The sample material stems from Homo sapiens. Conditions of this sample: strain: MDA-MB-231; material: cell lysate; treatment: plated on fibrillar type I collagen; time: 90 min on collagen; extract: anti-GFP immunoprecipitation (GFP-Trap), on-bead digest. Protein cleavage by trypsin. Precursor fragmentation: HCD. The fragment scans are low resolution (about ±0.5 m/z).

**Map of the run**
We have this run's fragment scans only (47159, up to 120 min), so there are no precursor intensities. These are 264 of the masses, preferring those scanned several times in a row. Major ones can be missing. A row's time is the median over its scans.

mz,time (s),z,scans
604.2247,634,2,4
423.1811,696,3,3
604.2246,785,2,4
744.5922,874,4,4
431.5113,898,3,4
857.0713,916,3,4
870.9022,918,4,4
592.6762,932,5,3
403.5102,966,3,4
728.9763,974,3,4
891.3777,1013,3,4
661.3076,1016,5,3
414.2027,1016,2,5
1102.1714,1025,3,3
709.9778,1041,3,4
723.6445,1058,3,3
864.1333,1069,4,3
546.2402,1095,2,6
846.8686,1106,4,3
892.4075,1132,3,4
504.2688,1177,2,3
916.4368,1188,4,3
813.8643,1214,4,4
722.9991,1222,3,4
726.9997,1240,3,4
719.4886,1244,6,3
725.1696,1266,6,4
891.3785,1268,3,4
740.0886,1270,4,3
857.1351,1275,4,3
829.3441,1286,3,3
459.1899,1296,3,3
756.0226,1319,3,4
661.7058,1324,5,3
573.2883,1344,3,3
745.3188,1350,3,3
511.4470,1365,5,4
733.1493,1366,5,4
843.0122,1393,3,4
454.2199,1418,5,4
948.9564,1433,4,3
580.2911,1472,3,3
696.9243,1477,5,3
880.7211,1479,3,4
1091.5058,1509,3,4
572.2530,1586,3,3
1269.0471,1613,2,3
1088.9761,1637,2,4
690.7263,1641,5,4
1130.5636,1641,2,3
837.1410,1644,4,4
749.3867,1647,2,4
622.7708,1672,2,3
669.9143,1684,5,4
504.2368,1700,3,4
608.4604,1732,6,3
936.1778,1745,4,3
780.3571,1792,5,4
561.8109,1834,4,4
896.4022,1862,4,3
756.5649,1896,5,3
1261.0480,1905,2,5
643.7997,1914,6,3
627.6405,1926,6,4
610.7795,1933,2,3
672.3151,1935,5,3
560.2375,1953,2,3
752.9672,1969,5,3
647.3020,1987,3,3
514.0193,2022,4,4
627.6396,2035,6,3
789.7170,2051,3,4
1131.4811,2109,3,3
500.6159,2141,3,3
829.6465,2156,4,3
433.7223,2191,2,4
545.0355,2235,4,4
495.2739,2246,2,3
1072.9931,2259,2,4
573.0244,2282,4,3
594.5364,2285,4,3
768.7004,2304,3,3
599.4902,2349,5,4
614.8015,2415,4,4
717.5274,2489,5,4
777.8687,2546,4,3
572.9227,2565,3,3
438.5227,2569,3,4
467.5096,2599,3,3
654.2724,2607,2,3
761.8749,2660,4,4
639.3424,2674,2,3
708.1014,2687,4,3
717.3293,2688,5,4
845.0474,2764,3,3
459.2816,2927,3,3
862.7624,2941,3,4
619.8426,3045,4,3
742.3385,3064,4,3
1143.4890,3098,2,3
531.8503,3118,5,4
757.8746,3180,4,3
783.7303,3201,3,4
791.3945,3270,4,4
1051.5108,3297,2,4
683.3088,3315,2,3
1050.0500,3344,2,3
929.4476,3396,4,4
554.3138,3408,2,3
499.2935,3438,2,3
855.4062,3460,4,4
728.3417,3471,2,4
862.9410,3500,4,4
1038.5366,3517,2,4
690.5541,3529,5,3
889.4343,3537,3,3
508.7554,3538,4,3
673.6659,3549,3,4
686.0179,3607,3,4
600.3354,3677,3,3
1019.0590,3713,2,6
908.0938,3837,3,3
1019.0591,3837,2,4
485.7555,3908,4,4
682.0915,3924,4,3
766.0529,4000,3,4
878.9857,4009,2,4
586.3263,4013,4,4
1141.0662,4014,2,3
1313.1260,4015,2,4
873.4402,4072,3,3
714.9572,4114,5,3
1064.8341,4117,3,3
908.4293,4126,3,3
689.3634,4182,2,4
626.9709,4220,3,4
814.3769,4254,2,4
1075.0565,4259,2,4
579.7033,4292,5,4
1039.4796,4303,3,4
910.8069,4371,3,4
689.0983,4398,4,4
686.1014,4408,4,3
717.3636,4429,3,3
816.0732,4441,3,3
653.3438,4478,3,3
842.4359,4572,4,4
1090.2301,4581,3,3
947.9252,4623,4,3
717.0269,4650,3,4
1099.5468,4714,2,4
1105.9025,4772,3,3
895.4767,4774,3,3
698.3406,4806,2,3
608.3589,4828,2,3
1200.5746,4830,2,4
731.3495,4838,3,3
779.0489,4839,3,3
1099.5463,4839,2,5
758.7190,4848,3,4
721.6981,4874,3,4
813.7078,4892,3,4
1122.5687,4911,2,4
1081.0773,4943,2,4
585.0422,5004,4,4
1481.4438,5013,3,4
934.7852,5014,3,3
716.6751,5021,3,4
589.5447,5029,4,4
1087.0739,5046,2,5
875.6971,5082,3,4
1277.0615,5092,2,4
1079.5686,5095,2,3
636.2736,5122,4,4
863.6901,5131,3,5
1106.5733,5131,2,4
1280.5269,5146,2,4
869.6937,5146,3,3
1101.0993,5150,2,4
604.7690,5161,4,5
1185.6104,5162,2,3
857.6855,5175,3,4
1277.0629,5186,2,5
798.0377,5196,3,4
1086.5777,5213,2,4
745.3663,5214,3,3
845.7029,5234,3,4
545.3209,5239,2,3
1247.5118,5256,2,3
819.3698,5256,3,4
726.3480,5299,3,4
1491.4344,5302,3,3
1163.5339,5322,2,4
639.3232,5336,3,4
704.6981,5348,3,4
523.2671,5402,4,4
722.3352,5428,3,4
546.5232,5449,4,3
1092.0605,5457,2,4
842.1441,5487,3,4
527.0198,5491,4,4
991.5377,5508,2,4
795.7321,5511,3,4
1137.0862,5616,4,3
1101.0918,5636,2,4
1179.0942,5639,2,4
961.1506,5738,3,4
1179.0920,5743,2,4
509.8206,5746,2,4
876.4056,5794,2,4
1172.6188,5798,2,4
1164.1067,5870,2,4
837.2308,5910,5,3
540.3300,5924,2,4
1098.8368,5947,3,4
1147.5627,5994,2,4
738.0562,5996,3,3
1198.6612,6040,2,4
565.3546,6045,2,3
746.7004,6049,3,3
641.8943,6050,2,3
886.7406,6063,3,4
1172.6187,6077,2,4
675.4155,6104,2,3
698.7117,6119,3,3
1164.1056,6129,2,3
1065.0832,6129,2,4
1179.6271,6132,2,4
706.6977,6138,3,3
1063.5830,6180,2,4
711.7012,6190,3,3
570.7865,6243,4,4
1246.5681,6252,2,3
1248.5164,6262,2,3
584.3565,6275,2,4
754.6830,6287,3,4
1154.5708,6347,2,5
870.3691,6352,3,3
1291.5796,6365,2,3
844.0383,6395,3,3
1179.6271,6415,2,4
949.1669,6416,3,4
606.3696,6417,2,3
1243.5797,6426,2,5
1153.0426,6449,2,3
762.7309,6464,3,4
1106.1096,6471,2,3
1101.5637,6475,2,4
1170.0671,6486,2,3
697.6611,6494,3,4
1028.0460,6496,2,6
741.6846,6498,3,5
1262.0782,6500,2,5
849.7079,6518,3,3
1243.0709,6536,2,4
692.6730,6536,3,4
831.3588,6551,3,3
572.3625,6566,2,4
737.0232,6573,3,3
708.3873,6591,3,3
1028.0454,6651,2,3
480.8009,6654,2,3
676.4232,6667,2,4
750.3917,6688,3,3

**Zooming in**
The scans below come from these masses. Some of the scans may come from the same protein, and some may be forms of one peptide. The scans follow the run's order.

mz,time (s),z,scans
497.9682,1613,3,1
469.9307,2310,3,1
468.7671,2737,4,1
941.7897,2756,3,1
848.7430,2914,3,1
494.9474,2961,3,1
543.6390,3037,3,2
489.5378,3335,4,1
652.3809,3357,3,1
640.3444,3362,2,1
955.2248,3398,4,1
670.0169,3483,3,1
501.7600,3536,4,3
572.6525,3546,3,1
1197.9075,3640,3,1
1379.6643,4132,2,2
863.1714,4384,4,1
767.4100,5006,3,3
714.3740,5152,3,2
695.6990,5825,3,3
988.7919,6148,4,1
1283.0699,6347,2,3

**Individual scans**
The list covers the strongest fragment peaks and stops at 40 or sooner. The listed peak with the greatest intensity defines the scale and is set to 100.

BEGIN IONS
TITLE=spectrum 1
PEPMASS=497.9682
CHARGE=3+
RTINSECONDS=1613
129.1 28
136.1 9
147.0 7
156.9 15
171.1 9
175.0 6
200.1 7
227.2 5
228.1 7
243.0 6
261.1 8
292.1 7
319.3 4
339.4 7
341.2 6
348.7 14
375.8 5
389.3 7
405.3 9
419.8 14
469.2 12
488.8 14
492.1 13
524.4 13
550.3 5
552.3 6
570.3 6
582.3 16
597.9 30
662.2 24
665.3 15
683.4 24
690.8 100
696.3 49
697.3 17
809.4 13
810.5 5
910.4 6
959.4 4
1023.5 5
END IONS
Proposed peptide: KNILLTIGSYKNK (99%)
Protein: Multifunctional protein CAD (CAD, P27708)
Fragment ions: y1-H2O 129.1, imm. Y 136.1, y1 147.0, y2 261.1, y6²⁺ 348.7, y3 389.3, y7²⁺ 405.3, b4 469.2, p-H2O³⁺ 492.1, b5 582.3, b6-H2O or b12-NH3²⁺ 665.3, b6 683.4, y6 696.3, y6 iso1 697.3, y7 809.4, y7 iso1 810.5, y8 910.4, y9 1023.5

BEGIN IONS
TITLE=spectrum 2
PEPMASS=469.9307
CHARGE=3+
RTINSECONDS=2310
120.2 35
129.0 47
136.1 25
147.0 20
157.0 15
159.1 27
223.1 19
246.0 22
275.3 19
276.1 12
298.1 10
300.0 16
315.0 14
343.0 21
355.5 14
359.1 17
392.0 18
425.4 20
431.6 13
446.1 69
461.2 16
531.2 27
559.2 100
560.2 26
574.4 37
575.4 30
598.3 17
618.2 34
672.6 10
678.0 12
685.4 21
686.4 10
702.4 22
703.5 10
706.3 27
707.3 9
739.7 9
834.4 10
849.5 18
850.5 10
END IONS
Proposed peptide: RSDSLFQLWKK (99%)
Protein: Pleckstrin homology-like domain family A member 2 (PHLDA2, Q53GA4)
Fragment ions: imm. F 120.2, a1 or y1-H2O 129.0, y1 147.0, imm. W 159.1, y2 275.3, b3 359.1, y6²⁺ 425.4, b4 446.1, y3 461.2, b5 559.2, b5 iso1 560.2, y4 574.4, y5-NH3 685.4, y5-NH3 iso1 686.4, y5 702.4, y5 iso1 703.5, b6 706.3, b6 iso1 707.3, b7 834.4, y6 849.5, y6 iso1 850.5

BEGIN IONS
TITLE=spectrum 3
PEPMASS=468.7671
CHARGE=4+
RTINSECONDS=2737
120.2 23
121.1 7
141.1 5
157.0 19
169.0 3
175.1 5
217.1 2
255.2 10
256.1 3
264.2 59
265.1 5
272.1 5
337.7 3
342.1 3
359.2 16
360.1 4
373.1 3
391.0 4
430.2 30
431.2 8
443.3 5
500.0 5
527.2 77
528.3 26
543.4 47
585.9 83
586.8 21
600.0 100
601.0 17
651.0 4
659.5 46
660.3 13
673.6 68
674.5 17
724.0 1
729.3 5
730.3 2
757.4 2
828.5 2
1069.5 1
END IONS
Proposed peptide: RGVLTSDRLSLFPASPR (99%)
Protein: Pleckstrin homology-like domain family A member 2 (PHLDA2, Q53GA4)
Fragment ions: imm. F 120.2, b3²⁺ or y1-H2O 157.0, y1 175.1, b5²⁺ or y5²⁺ 264.2, y2 272.1, y6²⁺ 337.7, y3-NH3 342.1, y3 359.2, y3 iso1 360.1, y4 430.2, y4 iso1 431.2, b9²⁺ 500.0, y5 or b5 527.2, b10²⁺ 543.4, b11²⁺ 600.0, y12²⁺ or b12²⁺ 673.6, b7 729.3, b7 iso1 730.3

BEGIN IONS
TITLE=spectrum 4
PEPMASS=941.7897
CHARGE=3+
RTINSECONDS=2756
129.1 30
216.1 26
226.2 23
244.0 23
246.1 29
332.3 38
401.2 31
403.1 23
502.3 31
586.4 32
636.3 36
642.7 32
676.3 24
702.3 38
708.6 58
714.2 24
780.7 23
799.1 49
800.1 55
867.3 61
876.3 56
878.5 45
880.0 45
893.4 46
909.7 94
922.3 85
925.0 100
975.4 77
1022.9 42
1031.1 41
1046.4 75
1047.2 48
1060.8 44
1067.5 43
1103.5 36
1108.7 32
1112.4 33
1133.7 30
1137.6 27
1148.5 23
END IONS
Proposed peptide: SQNATPKGPNAAYDFSQAATTGELAANK (90%)
Protein: Melanoma-associated antigen D1 (MAGED1, Q9Y5V3)
Fragment ions: y1-H2O 129.1, b2 216.1, y2-NH3 244.0, y3 332.3, b4 401.2, y4 403.1, b5 502.3, y7 702.3, b14²⁺ 708.6, b18²⁺ 925.0, y10 975.4, y11 1046.4, b12 1137.6

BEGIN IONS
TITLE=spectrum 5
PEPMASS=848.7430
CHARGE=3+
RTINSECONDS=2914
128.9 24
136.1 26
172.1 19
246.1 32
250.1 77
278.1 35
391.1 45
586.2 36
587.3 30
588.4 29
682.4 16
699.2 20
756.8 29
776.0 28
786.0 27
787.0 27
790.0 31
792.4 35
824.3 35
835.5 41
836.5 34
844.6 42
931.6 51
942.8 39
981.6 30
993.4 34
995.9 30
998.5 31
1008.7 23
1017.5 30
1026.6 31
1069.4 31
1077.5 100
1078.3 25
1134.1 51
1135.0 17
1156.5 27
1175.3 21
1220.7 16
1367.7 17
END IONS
Proposed peptide: NYIYEDAYDKLSPENEPDLKK (90%)
Protein: Ubiquitin-protein ligase E3C (UBE3C, Q15386)
Fragment ions: imm. Y 136.1, a2 250.1, b2 278.1, b3 391.1, y12²⁺ 699.2, y13²⁺ 756.8, y16²⁺ 931.6, y17²⁺ 995.9, y9 1069.4, y18²⁺ 1077.5, y19²⁺ 1134.1, y10 1156.5

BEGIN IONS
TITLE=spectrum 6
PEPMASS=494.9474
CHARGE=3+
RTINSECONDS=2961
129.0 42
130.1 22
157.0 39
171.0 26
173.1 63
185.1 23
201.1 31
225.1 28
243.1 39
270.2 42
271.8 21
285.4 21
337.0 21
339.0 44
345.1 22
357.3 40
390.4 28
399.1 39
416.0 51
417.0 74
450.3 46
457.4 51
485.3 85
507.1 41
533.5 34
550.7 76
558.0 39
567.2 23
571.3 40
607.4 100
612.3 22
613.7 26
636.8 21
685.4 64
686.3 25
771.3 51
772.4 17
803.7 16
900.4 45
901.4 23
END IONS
Proposed peptide: IGVLSLESLHASTR (99%)
Protein: Intermembrane lipid transfer protein VPS13B (VPS13B, Q7Z7G8)
Fragment ions: b2 171.0, b3 270.2, y3-H2O 345.1, y9²⁺ 507.1, y10²⁺ 550.7, y5 571.3, y11²⁺ 607.4, y13²⁺ 685.4, y7 771.3, y7 iso1 772.4, y8 900.4, y8 iso1 901.4

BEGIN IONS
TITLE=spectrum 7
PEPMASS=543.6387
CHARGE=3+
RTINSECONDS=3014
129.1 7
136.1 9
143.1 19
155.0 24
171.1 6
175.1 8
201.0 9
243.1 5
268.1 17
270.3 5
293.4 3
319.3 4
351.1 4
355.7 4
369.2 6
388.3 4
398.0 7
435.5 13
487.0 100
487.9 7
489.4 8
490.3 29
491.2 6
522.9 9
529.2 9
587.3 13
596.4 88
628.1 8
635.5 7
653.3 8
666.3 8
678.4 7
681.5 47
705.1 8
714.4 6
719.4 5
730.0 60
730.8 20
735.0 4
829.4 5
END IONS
Proposed peptide: GIPGLPDGRFHLPPR (98%)
Protein: Multifunctional protein CAD (CAD, P27708)
Fragment ions: a2 143.1, b2 171.1, y1 175.1, b3 268.1, y3 369.2, y13³⁺ 487.0, y8²⁺ 490.3, y10-H2O²⁺ 587.3, y10²⁺ 596.4, y12²⁺ 681.5, y13²⁺ 730.0

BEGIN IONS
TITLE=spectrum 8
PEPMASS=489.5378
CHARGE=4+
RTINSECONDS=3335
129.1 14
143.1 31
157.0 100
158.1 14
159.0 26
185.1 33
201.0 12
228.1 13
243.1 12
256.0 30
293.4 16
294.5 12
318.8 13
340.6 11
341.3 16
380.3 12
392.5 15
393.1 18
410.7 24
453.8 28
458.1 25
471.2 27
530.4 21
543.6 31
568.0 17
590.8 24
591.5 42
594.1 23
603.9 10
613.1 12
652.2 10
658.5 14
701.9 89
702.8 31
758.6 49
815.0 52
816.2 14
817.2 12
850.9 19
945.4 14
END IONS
Proposed peptide: AIAALISEKLETLRNQGK (99%)
Protein: DnaJ homolog subfamily C member 10 (DNAJC10, Q8IXB1)
Fragment ions: y1-H2O 129.1, a2 157.0, b2 185.1, a3 228.1, b3 256.0, y14³⁺ 543.6, y10²⁺ 594.1, b17³⁺ 603.9, y11²⁺ 658.5, y12²⁺ 701.9, y13²⁺ 758.6, y14²⁺ 815.0, y15²⁺ 850.9, y8 945.4

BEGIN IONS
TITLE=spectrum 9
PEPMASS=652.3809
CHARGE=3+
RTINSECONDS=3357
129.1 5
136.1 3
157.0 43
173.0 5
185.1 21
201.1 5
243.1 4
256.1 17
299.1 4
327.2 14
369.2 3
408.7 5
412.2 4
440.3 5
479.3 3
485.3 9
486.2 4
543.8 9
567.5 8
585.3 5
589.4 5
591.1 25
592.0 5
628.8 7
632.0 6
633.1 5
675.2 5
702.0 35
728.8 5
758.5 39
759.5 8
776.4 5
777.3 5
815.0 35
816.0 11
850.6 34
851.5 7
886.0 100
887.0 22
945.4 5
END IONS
The same neutral mass as scan 8, in a different charge state and at about the same time. Recurring here: scan 8's b2, b3, y8, y12²⁺, y13²⁺, y14²⁺, y14³⁺ and y15²⁺.
Proposed peptide: AIAALISEKLETLRNQGK (90%)
Protein: DnaJ homolog subfamily C member 10 (DNAJC10, Q8IXB1)
Fragment ions: a2 157.0, b2 185.1, b3 256.1, a4 299.1, b4 327.2, y7²⁺ 408.7, a5 412.2, y14³⁺ 543.8, y15³⁺ 567.5, y16³⁺ 591.1, y17³⁺ 628.8, y12²⁺ 702.0, y13²⁺ 758.5, y14²⁺ 815.0, y15²⁺ 850.6, y16²⁺ 886.0, y8 945.4

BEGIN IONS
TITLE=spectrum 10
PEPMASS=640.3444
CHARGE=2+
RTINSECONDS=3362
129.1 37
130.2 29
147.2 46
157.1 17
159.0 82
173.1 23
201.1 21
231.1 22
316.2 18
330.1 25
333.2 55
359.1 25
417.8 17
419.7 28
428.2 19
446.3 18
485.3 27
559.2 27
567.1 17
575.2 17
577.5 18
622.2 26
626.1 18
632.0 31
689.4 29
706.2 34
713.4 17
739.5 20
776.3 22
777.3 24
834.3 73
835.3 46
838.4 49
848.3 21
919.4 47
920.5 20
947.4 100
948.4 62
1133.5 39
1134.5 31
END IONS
Relative to scan 2, this peptide measures about 128.10 Da lighter. The peaks in common include scan 2's b3, b5, b6 and y1. Moved by the same mass: scan 2's y3 to 333.2 (y2 here).
Proposed peptide: RSDSLFQLWK (99%)
Protein: Pleckstrin homology-like domain family A member 2 (PHLDA2, Q53GA4)
Fragment ions: a1 or y1-H2O 129.1, y1 147.2, imm. W 159.0, y2 333.2, b3 359.1, y6²⁺ or b7²⁺ 417.8, y3-H2O or b4-H2O 428.2, y3 or b4 446.3, b5 559.2, b6 706.2, y6 or b7 834.3, b8 947.4, b8 iso1 948.4, b9 1133.5, b9 iso1 1134.5

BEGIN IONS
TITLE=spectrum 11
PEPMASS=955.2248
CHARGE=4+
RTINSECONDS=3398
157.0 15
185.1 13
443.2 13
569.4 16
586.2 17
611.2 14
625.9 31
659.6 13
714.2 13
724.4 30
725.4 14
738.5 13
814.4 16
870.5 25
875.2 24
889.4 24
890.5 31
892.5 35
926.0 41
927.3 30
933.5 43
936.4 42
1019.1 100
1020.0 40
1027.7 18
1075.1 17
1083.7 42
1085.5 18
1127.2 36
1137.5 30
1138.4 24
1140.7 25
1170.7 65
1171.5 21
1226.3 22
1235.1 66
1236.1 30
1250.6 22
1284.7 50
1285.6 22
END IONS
Proposed peptide: LASGNPAIVQDAIVESSEGEAAQQEPEHGEDTIAKVK (90%)
Protein: WD repeat and FYVE domain-containing protein 3 (WDFY3, Q8IZQ1)
Fragment ions: a2 157.0, b2 185.1, b5 443.2, b12²⁺ 569.4, b7 611.2, b13²⁺ 625.9, y6 659.6, b8 724.4, b8 iso1 725.4, y16²⁺ 890.5, y17²⁺ 926.0, b10-H2O 933.5, y19²⁺ 1019.1, y20²⁺ 1083.7, y21²⁺ 1127.2, b12 1137.5, b12 iso1 1138.4, y22²⁺ 1170.7, y23²⁺ 1235.1, b13 1250.6, y24²⁺ 1284.7

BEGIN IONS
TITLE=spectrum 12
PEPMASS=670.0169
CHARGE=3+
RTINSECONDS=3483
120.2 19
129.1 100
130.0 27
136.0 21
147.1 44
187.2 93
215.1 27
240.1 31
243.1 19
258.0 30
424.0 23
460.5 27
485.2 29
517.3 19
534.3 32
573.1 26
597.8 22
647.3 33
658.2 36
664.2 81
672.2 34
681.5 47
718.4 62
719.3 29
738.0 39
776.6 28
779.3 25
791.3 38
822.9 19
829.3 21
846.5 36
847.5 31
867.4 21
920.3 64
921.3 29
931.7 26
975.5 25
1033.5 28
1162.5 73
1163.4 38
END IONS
Proposed peptide: SERAAFEELEKALSTAQK (99%)
Protein: Golgin subfamily A member 4 (GOLGA4, Q13439)
Fragment ions: imm. F 120.2, y1-H2O 129.1, y1 147.1, b3²⁺ 187.2, b5²⁺ or y2-NH3 258.0, y8²⁺ 424.0, b9²⁺ 517.3, y5 534.3, y6 647.3, p-H2O³⁺ 664.2, b12²⁺ 681.5, y7 718.4, y7 iso1 719.3, b13²⁺ 738.0, b7 791.3, b15-H2O²⁺ 822.9, y8 846.5, b16²⁺ 867.4, b8 920.3, b8 iso1 921.3, b17²⁺ 931.7, y9 975.5, b9 1033.5, b10 1162.5, b10 iso1 1163.4

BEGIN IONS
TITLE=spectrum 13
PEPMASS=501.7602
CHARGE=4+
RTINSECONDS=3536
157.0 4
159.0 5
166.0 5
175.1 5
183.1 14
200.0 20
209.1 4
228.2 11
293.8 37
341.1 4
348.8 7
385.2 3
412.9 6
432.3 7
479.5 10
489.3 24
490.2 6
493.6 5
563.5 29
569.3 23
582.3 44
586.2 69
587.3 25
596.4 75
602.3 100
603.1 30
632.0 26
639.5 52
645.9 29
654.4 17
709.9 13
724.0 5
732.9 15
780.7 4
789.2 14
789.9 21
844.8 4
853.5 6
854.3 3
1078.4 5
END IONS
Proposed peptide: [Acetyl]-GGAEAEPWGRAPGPAIGGRR (98%)
Protein: Isoform 3 of DnaJ homolog subfamily B member 5 (DNAJB5, O75953-5)
Fragment ions: b2 157.0, imm. W 159.0, y2²⁺ 166.0, y1 175.1, a3 200.0, b3 228.2, b12-H2O²⁺ 602.3, b13²⁺ 639.5, b7 654.4, b15²⁺ 724.0, y15²⁺ 789.2

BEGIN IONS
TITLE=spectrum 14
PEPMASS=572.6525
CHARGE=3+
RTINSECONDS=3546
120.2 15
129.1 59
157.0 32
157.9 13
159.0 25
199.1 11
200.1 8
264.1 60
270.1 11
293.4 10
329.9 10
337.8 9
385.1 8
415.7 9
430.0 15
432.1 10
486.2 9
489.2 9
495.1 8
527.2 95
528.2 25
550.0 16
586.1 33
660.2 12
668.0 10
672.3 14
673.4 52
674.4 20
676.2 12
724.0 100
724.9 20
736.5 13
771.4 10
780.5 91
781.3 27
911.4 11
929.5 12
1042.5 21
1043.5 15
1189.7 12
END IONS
Proposed peptide: GVLTSDRLSLFPASPR (99%)
Protein: Pleckstrin homology-like domain family A member 2 (PHLDA2, Q53GA4)
Fragment ions: imm. F 120.2, a2 129.1, b2 157.0, y5²⁺ 264.1, b3 270.1, y6²⁺ 337.8, y4 430.0, y5 527.2, y5 iso1 528.2, b11-H2O²⁺ 586.1, y12²⁺ 673.4, y13²⁺ 724.0, b15²⁺ or y14-H2O²⁺ 771.4, y14²⁺ 780.5, b9-H2O 911.4, b9 929.5, b10 1042.5, b10 iso1 1043.5, b11 1189.7

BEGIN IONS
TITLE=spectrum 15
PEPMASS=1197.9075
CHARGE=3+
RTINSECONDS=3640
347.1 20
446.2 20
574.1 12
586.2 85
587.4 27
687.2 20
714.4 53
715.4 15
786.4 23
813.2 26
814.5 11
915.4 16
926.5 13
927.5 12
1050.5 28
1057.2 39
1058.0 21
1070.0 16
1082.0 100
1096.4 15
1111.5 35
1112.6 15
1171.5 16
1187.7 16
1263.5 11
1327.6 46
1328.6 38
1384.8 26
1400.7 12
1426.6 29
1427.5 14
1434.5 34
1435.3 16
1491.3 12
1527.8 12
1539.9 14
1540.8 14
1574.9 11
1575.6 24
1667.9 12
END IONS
Proposed peptide: LASGNPAIVQDAIVESSEGEAAQQEPEHGEDTIAK selected as M+1 (25%); or LASGNPAIVQDAIVESSEGEAAQQ[Deamidated]EPEHGEDTIAK (15%); or LASGNPAIVQDAIVESSEGEAAQ[Deamidated]QEPEHGEDTIAK (15%)
Protein: WD repeat and FYVE domain-containing protein 3 (WDFY3, Q8IZQ1), if the peptide is right
Fragment ions (top candidate): y30³⁺ 1050.5, y20²⁺ 1057.2, y10 1096.4, y22²⁺ 1171.5, y24²⁺ 1263.5, y26²⁺ 1384.8, y27²⁺ 1434.5, y30²⁺ 1574.9

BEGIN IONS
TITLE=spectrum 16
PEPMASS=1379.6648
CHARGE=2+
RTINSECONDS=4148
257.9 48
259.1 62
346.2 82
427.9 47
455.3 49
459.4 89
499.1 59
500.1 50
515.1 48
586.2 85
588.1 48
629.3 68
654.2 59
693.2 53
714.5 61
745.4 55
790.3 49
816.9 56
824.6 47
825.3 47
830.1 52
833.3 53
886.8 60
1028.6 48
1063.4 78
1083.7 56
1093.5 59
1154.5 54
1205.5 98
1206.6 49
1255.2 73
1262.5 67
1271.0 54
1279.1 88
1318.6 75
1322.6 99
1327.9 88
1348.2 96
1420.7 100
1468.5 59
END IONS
Proposed peptide: LEQEENPGNDNVTIM[Oxidation]ELQTQLAQK (90%)
Protein: Golgin subfamily A member 4 (GOLGA4, Q13439)
Fragment ions: y3 346.2, y4 459.4, b5 629.3, y10 1205.5, y10 iso1 1206.6, y11 1318.6

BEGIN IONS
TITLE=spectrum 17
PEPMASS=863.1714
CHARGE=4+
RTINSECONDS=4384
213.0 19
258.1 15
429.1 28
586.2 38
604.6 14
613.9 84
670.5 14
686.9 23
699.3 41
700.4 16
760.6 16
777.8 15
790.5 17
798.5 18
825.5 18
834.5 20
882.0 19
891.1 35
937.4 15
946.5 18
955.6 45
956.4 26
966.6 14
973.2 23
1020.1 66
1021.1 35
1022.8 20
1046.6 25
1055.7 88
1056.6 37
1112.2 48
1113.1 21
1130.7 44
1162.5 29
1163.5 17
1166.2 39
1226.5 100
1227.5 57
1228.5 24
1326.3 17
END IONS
Proposed peptide: AFVASRGTKQEEFESIEEALPDTDVLYM[Oxidation]TR selected as M+1 (90%)
Protein: Multifunctional protein CAD (CAD, P27708)
Fragment ions: y2-H2O 258.1, y4 586.2, y10²⁺ 613.9, y11²⁺ 670.5, y5 699.3, y5 iso1 700.4, b8 790.5, y6 798.5, b15-H2O²⁺ 825.5, b15²⁺ 834.5, b16-H2O²⁺ 882.0, b16²⁺ 891.1, b17-H2O²⁺ 946.5, b17²⁺ 955.6, b18²⁺ 1020.1, b10 or b19-H2O²⁺ 1046.6, b19²⁺ 1055.7, b20²⁺ 1112.2, y10 1226.5, y10 iso1 1227.5, b24²⁺ 1326.3

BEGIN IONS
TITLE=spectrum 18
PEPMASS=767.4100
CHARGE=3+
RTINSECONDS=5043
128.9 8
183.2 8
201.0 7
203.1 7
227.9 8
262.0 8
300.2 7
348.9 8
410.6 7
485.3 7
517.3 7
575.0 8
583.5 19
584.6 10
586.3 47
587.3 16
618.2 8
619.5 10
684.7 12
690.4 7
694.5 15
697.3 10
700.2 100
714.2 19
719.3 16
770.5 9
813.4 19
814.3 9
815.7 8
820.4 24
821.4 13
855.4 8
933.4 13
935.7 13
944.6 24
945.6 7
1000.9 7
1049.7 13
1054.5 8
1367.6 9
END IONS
Proposed peptide: SDPIQEIRDLAEITTLDRSK (99%)
Protein: Endoplasmic reticulum resident protein 44 (ERP44, Q9BS26)
Fragment ions: y1-H2O 128.9, b2 203.1, b3 300.2, y7²⁺ 410.6, y5 618.2, b11²⁺ 619.5, b12²⁺ 684.7, y18³⁺ 700.2, y6 719.3, y14²⁺ 815.7, y7 820.4, y7 iso1 821.4, y8 933.4, y16²⁺ 944.6, y17²⁺ 1000.9, y18²⁺ 1049.7, b9 1054.5, b12 1367.6

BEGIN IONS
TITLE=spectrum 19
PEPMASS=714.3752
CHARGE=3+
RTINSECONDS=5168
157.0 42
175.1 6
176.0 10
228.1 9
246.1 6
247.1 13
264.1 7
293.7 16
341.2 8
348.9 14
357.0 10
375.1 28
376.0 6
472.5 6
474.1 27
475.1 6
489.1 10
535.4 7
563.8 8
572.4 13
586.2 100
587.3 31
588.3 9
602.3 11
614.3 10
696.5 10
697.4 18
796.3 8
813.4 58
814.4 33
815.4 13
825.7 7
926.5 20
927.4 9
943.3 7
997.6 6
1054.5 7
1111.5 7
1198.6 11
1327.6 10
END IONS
Proposed peptide: AAEVVKNTNAAEESLPEIQK (90%)
Protein: Structural maintenance of chromosomes protein 4 (SMC4, Q9NTJ3)
Fragment ions: b7²⁺ 357.0, y8²⁺ 472.5, b11²⁺ 535.4, y10²⁺ 572.4, y5 614.3, b8 813.4, y7 814.4, y7 iso1 815.4, y8-NH3 or y17-H2O²⁺ 926.5, y8 943.3, y9-H2O 1054.5, b12 1198.6, b13 1327.6

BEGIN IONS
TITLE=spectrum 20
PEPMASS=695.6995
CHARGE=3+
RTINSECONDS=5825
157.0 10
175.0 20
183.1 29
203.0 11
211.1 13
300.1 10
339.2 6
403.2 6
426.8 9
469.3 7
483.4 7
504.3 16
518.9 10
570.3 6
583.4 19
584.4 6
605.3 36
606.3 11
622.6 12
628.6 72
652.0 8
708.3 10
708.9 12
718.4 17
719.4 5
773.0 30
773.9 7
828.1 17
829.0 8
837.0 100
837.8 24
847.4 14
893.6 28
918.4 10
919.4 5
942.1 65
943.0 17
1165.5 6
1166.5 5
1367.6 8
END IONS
Compared with scan 18, the neutral mass is about 215.13 Da lighter. Shared peaks include scan 18's b2, b3 and b12. Shifted by that mass, divided by the ion's charge: scan 18's y5 to 403.2 (y3 here), y6 to 504.3 (y4 here), y7 to 605.3 (y5 here), y8 to 718.4 (y6 here), y16²⁺ to 837.0 (y14²⁺ here).
Proposed peptide: SDPIQEIRDLAEITTLDR (99%)
Protein: Endoplasmic reticulum resident protein 44 (ERP44, Q9BS26)
Fragment ions: y1-H2O 157.0, y1 175.0, b2 203.0, b3 300.1, y3 403.2, y4 504.3, b9-H2O²⁺ 518.9, y5 605.3, y5 iso1 606.3, y16-H2O³⁺ or y16-NH3³⁺ 622.6, y16³⁺ 628.6, y11²⁺ 652.0, y12²⁺ 708.9, y6 718.4, y6 iso1 719.4, y13²⁺ 773.0, y14-H2O²⁺ 828.1, y14²⁺ 837.0, y7 847.4, y15²⁺ 893.6, y8 918.4, y8 iso1 919.4, y16²⁺ 942.1, b12 1367.6

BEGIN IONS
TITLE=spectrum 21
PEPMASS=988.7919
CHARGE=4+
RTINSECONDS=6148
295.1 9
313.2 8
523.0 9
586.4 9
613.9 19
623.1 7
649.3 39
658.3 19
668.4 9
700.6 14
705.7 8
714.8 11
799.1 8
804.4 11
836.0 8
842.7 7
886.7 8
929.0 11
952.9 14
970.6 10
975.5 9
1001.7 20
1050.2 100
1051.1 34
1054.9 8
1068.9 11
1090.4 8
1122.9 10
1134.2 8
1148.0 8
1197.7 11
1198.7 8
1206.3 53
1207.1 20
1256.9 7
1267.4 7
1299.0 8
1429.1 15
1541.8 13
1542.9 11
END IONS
Proposed peptide: FGHSQTPAAFLSALLPSQPPPAAVNALGLPKGVTPAGFPK (60%)
Protein: Palladin (PALLD, Q8WX93), if the peptide is right
Fragment ions: b10²⁺ 523.0, b12²⁺ 623.1, b6 658.3, y21³⁺ 668.4, y22³⁺ or y7-NH3 700.6, b14²⁺ 714.8, y20²⁺ 952.9, y30³⁺ 970.6, y10 or y21²⁺ 1001.7, y22²⁺ 1050.2, y25²⁺ 1206.3, b15 1541.8, b15 iso1 1542.9

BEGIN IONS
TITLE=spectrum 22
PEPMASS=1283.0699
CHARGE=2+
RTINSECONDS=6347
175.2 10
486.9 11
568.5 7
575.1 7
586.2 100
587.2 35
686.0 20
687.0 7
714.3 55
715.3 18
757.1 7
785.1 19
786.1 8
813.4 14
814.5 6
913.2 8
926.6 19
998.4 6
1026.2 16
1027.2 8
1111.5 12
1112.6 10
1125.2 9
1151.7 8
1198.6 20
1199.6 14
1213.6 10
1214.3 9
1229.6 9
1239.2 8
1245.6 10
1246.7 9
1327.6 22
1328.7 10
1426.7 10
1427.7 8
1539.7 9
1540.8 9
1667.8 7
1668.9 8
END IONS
Proposed peptide: not identified

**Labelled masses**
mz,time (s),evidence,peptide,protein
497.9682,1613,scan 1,KNILLTIGSYKNK,CAD
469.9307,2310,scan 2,RSDSLFQLWKK,PHLDA2
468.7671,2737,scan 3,RGVLTSDRLSLFPASPR,PHLDA2
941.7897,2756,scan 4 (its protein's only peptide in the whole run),SQNATPKGPNAAYDFSQAATTGELAANK,MAGED1 (rests on one peptide)
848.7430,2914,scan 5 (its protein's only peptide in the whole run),NYIYEDAYDKLSPENEPDLKK,UBE3C (rests on one peptide)
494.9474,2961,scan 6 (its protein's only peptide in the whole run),IGVLSLESLHASTR,VPS13B (rests on one peptide)
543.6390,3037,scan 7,GIPGLPDGRFHLPPR,CAD
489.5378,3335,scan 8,AIAALISEKLETLRNQGK,DNAJC10
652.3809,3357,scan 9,AIAALISEKLETLRNQGK,DNAJC10
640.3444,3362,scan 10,RSDSLFQLWK,PHLDA2
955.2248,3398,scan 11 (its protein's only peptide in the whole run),LASGNPAIVQDAIVESSEGEAAQQEPEHGEDTIAKVK,WDFY3 (rests on one peptide)
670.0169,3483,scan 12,SERAAFEELEKALSTAQK,GOLGA4
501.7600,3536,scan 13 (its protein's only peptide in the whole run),[Acetyl]-GGAEAEPWGRAPGPAIGGRR,DNAJB5 (rests on one peptide)
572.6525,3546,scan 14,GVLTSDRLSLFPASPR,PHLDA2
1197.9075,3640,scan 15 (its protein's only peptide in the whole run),LASGNPAIVQDAIVESSEGEAAQQEPEHGEDTIAK selected as M+1 (only a guess),"WDFY3, if the peptide is right (rests on one peptide)"
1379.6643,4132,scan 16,LEQEENPGNDNVTIM[Oxidation]ELQTQLAQK,GOLGA4
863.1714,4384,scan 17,AFVASRGTKQEEFESIEEALPDTDVLYM[Oxidation]TR selected as M+1,CAD
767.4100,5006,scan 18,SDPIQEIRDLAEITTLDRSK,ERP44
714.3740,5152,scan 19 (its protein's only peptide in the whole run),AAEVVKNTNAAEESLPEIQK,SMC4 (rests on one peptide)
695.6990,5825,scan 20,SDPIQEIRDLAEITTLDR,ERP44
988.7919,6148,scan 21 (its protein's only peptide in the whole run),FGHSQTPAAFLSALLPSQPPPAAVNALGLPKGVTPAGFPK (uncertain),"PALLD, if the peptide is right (rests on one peptide)"
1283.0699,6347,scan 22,unassigned,-

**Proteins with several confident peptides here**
- Scans 1, 7 and 17: 3 peptides of Multifunctional protein CAD (CAD, P27708). These scans cover residues 1313-1325, 1840-1854 and 2117-2146 of its 2225 residues.
- Scans 2, 3, 10 and 14: 4 peptides of Pleckstrin homology-like domain family A member 2 (PHLDA2, Q53GA4). These scans cover residues 16-26 and 28-44 of its 152 residues.
- Scans 12 and 16: 2 peptides of Golgin subfamily A member 4 (GOLGA4, Q13439). These scans cover residues 408-425 and 2092-2115 of its 2230 residues.
- Scans 18 and 20: 2 peptides of Endoplasmic reticulum resident protein 44 (ERP44, Q9BS26). These scans cover residues 141-160 of its 406 residues.